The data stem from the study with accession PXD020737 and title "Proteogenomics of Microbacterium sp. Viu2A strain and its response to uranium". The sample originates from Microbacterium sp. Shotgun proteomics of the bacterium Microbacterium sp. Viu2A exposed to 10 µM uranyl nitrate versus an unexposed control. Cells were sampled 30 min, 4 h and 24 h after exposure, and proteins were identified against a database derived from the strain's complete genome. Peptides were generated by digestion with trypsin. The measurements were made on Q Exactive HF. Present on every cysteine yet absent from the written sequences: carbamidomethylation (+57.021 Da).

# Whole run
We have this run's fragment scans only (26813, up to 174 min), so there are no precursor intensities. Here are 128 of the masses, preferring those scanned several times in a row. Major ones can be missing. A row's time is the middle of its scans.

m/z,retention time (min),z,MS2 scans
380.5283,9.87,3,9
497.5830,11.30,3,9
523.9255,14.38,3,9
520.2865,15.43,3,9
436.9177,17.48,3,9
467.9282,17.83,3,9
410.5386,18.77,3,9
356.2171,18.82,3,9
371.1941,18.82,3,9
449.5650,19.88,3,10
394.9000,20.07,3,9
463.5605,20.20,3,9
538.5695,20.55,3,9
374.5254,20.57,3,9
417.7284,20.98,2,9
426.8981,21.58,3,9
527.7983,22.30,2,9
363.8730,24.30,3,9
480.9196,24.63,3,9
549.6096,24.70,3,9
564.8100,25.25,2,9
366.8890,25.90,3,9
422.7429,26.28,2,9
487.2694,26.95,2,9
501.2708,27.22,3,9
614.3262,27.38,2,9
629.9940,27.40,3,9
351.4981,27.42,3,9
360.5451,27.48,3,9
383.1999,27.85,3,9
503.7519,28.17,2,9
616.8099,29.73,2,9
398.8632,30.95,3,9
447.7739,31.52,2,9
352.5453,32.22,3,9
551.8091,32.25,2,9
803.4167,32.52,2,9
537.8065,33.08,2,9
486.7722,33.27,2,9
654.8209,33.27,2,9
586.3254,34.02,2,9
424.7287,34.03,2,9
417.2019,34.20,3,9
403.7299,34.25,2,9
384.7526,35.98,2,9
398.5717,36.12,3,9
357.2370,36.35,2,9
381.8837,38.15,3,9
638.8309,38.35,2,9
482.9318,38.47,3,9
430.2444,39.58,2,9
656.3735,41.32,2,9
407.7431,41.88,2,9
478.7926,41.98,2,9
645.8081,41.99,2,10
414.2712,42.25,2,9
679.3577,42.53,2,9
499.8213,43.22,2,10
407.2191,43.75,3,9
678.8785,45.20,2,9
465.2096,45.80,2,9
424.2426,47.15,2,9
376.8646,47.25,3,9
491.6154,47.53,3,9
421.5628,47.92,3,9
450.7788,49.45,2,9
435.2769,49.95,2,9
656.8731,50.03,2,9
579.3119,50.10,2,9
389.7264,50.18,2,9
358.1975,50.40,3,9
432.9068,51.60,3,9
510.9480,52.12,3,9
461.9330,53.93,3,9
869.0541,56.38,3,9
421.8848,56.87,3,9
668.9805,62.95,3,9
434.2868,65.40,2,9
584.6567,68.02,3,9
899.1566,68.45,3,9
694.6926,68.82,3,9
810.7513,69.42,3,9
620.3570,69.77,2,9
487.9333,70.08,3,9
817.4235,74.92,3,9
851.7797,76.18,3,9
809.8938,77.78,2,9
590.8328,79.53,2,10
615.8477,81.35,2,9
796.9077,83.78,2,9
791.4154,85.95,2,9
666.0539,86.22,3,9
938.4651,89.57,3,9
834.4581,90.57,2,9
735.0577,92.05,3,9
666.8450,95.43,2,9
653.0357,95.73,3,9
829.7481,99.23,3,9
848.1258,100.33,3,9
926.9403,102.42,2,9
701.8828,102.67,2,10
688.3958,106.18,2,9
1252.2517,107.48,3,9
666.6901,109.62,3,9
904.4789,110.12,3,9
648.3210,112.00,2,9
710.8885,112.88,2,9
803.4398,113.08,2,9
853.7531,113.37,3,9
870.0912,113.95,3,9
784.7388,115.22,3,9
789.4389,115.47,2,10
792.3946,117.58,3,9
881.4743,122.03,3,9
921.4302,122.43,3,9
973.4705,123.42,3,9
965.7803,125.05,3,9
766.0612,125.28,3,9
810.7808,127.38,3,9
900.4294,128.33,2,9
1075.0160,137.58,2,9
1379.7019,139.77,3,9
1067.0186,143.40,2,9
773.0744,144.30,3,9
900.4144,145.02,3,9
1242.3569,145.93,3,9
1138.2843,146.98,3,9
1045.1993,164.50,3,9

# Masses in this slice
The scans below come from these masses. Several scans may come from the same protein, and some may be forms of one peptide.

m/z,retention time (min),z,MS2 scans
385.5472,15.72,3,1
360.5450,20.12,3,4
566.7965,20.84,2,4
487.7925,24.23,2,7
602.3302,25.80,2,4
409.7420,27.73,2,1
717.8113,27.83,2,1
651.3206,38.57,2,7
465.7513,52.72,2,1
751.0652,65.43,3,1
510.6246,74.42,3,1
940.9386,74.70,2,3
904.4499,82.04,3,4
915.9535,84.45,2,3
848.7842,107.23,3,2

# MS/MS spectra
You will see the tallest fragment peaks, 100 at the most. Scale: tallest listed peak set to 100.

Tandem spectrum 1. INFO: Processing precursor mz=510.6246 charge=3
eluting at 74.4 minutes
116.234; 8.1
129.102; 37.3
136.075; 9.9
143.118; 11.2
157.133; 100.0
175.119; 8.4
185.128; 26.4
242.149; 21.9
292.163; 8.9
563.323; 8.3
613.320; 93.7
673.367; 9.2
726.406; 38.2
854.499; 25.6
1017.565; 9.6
Fragment annotation:
ion	m/z
y1+	175.119
y5+	613.320
y6+	726.406
y7+	854.499
y8+	1017.565
y12++	673.367
b2+	185.128
b3+	242.149
a2+	157.133
int YK	292.163
immonium Y	136.075
Peptide call: ALGLGTYKLPFGHR (confidence 99%)
Protein: Carbamoyl phosphate synthase small chain (carA, A0AAD3X6U0, Microbacterium maritypicum)

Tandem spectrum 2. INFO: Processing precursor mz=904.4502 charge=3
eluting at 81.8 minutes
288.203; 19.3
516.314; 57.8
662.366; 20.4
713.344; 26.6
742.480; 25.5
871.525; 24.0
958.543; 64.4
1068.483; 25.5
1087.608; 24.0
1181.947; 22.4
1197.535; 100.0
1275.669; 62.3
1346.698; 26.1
Fragment annotation:
ion	m/z
y2+	288.203
y4+	516.314
y6+	742.480
y7+	871.525
y8+	958.543
y9+	1087.608
y11+	1275.669
y12+	1346.698
b7+	713.344
b10+	1068.483
b11+	1197.535
Peptide call: KGTPAEEPEEEPAASTESELLVEIR (confidence 90%)
Protein: Large conductance mechanosensitive channel protein MscL (mscL, A0ACD4B3H7, Microbacterium maritypicum)

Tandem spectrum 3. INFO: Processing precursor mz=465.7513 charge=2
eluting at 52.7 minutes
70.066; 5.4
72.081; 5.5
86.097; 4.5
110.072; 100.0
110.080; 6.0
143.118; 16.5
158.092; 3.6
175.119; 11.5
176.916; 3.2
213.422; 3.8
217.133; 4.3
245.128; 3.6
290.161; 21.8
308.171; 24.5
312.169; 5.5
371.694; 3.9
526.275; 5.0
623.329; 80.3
Fragment annotation:
ion	m/z
y1+	175.119
y4+	623.329
y4++	312.169
b3+	308.171
y1-NH3+	158.092
b3-H2O+	290.161
immonium V	72.081
immonium L/I	86.097
immonium H	110.072
Peptide call: HLGWVYR (confidence 40%)
Protein: ABC transporter permease (RSA3_07710, A0A147F898, Microbacterium testaceum), if the peptide is right

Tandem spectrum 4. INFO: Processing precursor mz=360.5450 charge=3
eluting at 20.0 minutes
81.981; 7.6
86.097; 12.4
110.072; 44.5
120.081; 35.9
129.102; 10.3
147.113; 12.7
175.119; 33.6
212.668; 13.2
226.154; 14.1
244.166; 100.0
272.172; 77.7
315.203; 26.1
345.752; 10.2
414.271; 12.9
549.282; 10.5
Fragment annotation:
ion	m/z
y1+	147.113
y2+	244.166
y3+	315.203
y4+	414.271
y8+++	272.172
y1-H2O+	129.102
y2-H2O+	226.154
b6-H2O+	549.282
immonium H	110.072
Peptide call: AGHTVTVVAPK (confidence 90%)
Protein: Glycosyltransferase (NMQ05_16690, A0ACD4B4W7, Microbacterium maritypicum)

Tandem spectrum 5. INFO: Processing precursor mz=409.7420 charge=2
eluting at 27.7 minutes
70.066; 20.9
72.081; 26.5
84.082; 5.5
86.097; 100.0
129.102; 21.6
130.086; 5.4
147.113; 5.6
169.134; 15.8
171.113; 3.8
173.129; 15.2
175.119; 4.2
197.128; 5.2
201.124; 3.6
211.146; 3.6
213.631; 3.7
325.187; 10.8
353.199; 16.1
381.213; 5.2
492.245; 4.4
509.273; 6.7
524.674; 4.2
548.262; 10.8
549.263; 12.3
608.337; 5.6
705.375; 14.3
Fragment annotation:
ion	m/z
y1+	147.113
y3+	381.213
y4+	509.273
y5+	608.337
y6++	353.199
b2+	211.146
y1-H2O+	129.102
y1-NH3+	130.086
y2-NH3+	201.124
y4-NH3+	492.245
int PV-CO	169.134
int PV	197.128
int PVQ	325.187
immonium P	70.066
immonium V	72.081
immonium K-NH3	84.082
immonium L/I	86.097
Peptide call: IPVQYAK (confidence 99%)
Protein: Protein translocase subunit SecY (secY, A0A4Y3QFW6, Microbacterium testaceum)

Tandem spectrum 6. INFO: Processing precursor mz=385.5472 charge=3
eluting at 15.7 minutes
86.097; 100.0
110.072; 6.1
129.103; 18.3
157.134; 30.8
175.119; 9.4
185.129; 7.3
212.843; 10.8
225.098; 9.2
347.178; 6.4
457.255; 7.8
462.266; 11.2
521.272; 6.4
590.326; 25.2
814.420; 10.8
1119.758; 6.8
Fragment annotation:
ion	m/z
y1+	175.119
y4+	462.266
y5+	590.326
y7+	814.420
y8++	457.255
y10++	521.272
b2+	185.129
a2+	157.134
int SH	225.098
immonium L/I	86.097
immonium H	110.072
Peptide call: LAGVSHQTVSR (confidence 99%)
Protein: LacI family transcriptional regulator (MTE01_31630, A0A4Y3QS26, Microbacterium testaceum)

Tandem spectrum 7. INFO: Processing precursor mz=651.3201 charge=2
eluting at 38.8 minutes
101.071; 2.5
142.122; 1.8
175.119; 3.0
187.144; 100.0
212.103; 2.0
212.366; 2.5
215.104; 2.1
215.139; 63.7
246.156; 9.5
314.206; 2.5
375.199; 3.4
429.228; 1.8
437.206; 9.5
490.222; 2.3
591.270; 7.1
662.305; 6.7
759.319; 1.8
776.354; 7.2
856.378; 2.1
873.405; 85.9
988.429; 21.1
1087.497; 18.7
Fragment annotation:
ion	m/z
y1+	175.119
y2+	246.156
y3+	375.199
y4+	490.222
y5+	591.270
y6+	662.305
y7+	776.354
y8+	873.405
y8++	437.206
y9+	988.429
y10+	1087.497
b2+	215.139
b3+	314.206
b4+	429.228
y7-NH3+	759.319
y8-NH3+	856.378
a2+	187.144
int PN	212.103
int VD	215.104
Peptide call: TLVDPNATDEAR (confidence 99%)
Protein: Small ribosomal subunit protein uS14 (rpsN, A0A147F112, Microbacterium testaceum)

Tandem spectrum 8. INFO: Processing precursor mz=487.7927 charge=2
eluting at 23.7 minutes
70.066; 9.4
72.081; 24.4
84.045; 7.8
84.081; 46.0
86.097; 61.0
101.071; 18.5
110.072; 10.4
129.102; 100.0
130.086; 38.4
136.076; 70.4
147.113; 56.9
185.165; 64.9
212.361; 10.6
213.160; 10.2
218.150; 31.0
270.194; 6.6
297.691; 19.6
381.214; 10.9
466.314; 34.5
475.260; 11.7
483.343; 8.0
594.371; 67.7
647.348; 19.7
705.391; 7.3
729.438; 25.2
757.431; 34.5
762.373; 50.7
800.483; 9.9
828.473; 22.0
Fragment annotation:
ion	m/z
y1+	147.113
y2+	218.150
y3+	381.214
y6+	705.391
b2+	270.194
b4+	466.314
b5+	594.371
b5++	297.691
b6+	757.431
b7+	828.473
y1-H2O+	129.102
y1-NH3+	130.086
a6+	729.438
a7+	800.483
immonium P	70.066
immonium V	72.081
immonium Q-NH3	84.045
immonium K-NH3	84.081
immonium L/I	86.097
immonium Q	101.071
immonium Y	136.076
Peptide call: RIPVQYAK (confidence 99%)
Protein: Protein translocase subunit SecY (secY, A0A4Y3QFW6, Microbacterium testaceum)

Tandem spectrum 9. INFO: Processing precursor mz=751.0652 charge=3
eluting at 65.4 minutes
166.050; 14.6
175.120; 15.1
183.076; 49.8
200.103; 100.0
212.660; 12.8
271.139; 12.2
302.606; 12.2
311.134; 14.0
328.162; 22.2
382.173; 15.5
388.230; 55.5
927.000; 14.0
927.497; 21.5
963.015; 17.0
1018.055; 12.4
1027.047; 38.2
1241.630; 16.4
Fragment annotation:
ion	m/z
y1+	175.120
y4+	388.230
y19++	927.000
b2+	200.103
b3+	328.162
b2-NH3+	183.076
b3-NH3+	311.134
b4-NH3+	382.173
int QAA	271.139
y19++ M+1	927.497
Peptide call: AQQAAVDAVRPGITAAEVDAAAR (confidence 90%)
Protein: Aminopeptidase P family protein (F6W70_16780, A0AAD3X220, Microbacterium maritypicum)

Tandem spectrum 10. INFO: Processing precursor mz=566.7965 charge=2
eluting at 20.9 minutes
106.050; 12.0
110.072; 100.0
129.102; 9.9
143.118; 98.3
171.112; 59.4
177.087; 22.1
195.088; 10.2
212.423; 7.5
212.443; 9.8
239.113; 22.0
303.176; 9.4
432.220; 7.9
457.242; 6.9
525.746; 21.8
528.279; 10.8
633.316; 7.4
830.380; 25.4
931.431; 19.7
Fragment annotation:
ion	m/z
y1+	106.050
y2+	177.087
y6+	633.316
b2+	171.112
a2+	143.118
int KEQA	457.242
Peptide call: AVESIKEQAAS (confidence 90%)
Protein: FMN-binding protein (PWF71_05300, A0AAJ5VD91, Microbacterium maritypicum)

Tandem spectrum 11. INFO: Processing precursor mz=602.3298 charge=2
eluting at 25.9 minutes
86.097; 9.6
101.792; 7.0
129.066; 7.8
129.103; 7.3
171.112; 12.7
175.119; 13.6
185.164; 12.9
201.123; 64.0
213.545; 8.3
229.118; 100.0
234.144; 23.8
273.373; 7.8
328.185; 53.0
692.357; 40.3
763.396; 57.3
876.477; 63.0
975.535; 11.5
Fragment annotation:
ion	m/z
y2+	234.144
y6+	692.357
y7+	763.396
y8+	876.477
y9+	975.535
b2+	229.118
b3+	328.185
y1-H2O+	129.103
a2+	201.123
immonium L/I	86.097
Peptide call: DLVIASQKDSK (confidence 90%)
Protein: Carbamoyl phosphate synthase small chain (carA, A0AAD3X6U0, Microbacterium maritypicum)

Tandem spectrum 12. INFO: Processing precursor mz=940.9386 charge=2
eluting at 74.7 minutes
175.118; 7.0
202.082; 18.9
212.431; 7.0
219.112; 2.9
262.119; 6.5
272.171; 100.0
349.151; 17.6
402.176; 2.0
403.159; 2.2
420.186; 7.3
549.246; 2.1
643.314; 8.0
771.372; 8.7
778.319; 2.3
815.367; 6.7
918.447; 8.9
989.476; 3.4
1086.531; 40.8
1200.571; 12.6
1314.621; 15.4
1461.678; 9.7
Fragment annotation:
ion	m/z
y1+	175.118
y2+	272.171
y5+	643.314
y6+	771.372
y7+	918.447
y8+	989.476
y9+	1086.531
y10+	1200.571
y11+	1314.621
y12+	1461.678
b2+	202.082
b3+	349.151
b4+	420.186
b4-H2O+	402.176
b4-NH3+	403.159
b5-H2O+	549.246
b7-NH3+	778.319
int FA	219.112
int NF	262.119
Peptide call: SNFAFNNPAFQQQDPR (confidence 99%)
Protein: Bax inhibitor-1/YccA family protein (PWF71_04670, A0AAJ5VCX9, Microbacterium maritypicum)

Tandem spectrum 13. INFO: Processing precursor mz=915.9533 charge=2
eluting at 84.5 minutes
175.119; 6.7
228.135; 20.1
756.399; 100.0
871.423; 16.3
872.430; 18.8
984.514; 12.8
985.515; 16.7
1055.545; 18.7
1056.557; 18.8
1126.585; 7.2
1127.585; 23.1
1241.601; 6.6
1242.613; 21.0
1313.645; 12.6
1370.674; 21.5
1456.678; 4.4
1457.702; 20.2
Fragment annotation:
ion	m/z
y1+	175.119
y6+	756.399
y7+	871.423
y8+	984.514
y9+	1055.545
y10+	1126.585
y11+	1241.601
y14+	1456.678
b3+	228.135
y9+ M+1	1056.557
Peptide call: GGIFSGADAALDPQEQVR (confidence 99%)
Protein: Carbamoyl phosphate synthase small chain (carA, A0AAD3X6U0, Microbacterium maritypicum)

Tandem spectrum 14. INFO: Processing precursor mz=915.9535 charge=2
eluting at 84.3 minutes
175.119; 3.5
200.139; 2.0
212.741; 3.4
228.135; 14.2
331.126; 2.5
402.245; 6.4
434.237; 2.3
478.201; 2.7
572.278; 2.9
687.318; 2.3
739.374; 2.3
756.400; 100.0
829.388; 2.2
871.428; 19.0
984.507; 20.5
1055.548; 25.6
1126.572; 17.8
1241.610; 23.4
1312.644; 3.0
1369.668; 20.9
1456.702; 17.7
The same precursor as scan 13 and at about the same time. The peaks in common include that scan's y1+, y6+, y7+, y8+, y9+, y10+, y11+ and y14+.
Fragment annotation:
ion	m/z
y1+	175.119
y3+	402.245
y6+	756.400
y7+	871.428
y8+	984.507
y9+	1055.548
y10+	1126.572
y11+	1241.610
y12+	1312.644
y13+	1369.668
y14+	1456.702
b3+	228.135
y6-NH3+	739.374
b7-H2O+	572.278
b10-H2O+	829.388
a3+	200.139
int SGAD	331.126
Peptide call: GGIFSGADAALDPQEQVR (confidence 99%)
Protein: Carbamoyl phosphate synthase small chain (carA, A0AAD3X6U0, Microbacterium maritypicum)

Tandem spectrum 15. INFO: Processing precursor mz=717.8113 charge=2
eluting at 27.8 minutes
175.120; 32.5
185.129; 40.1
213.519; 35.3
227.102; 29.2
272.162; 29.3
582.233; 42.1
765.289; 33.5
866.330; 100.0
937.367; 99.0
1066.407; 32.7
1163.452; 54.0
Fragment annotation:
ion	m/z
y1+	175.120
y6+	765.289
y7+	866.330
y8+	937.367
y9+	1066.407
y10+	1163.452
y10++	582.233
b2+	185.129
b3+	272.162
int PE	227.102
Peptide call: LASPEATDADCER (confidence 99%)
Protein: ABC transporter ATP-binding protein (PWF71_11695, A0AAJ5V975, Microbacterium maritypicum)

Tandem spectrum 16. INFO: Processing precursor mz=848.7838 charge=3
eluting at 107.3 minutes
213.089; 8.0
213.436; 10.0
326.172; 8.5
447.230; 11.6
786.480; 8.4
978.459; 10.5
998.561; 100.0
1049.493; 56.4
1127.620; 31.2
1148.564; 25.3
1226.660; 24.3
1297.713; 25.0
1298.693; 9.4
Fragment annotation:
ion	m/z
y4+	447.230
y7+	786.480
y9+	998.561
y10+	1127.620
y11+	1226.660
y12+	1297.713
b9+	978.459
b10+	1049.493
b11+	1148.564
int PD	213.089
int PDL	326.172
Peptide call: GLHSEPDLEAVVAVEPDLIISGQR (confidence 90%)
Protein: ABC transporter substrate-binding protein (F6W70_13110, A0AAD3X151, Microbacterium maritypicum)

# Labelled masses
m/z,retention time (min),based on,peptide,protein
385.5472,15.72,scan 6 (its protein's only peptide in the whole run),LAGVSHQTVSR,LacI family transcriptional regulator (A0A4Y3QS26) (rests on one peptide)
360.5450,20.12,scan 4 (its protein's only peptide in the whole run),AGHTVTVVAPK,Glycosyltransferase (A0ACD4B4W7) (rests on one peptide)
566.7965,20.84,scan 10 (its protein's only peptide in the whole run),AVESIKEQAAS,FMN-binding protein (A0AAJ5VD91) (rests on one peptide)
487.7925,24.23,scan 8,RIPVQYAK,secY
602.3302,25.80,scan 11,DLVIASQKDSK,carA
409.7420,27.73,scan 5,IPVQYAK,secY
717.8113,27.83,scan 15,LASPEATDADCER,ABC transporter ATP-binding protein (A0AAJ5V975)
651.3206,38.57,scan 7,TLVDPNATDEAR,rpsN
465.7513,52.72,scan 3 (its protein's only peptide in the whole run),HLGWVYR (only a guess),"ABC transporter permease (A0A147F898), if the peptide is right (rests on one peptide)"
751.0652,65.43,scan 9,AQQAAVDAVRPGITAAEVDAAAR,Aminopeptidase P family protein (A0AAD3X220)
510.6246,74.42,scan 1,ALGLGTYKLPFGHR,carA
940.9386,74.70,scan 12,SNFAFNNPAFQQQDPR,Bax inhibitor-1/YccA family protein (A0AAJ5VCX9)
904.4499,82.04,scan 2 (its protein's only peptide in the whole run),KGTPAEEPEEEPAASTESELLVEIR,mscL (rests on one peptide)
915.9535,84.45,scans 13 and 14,GGIFSGADAALDPQEQVR,carA
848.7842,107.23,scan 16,GLHSEPDLEAVVAVEPDLIISGQR,ABC transporter substrate-binding protein (A0AAD3X151)

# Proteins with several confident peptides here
- Scans 1, 11, 13 and 14: 3 peptides of Carbamoyl phosphate synthase small chain (carA, A0AAD3X6U0, Microbacterium maritypicum). These scans cover residues 144-161, 280-293 and 382-392 of its 392 residues.
- Scans 5 and 8: 2 peptides of Protein translocase subunit SecY (secY, A0A4Y3QFW6, Microbacterium testaceum). These scans cover residues 258-265 of its 455 residues.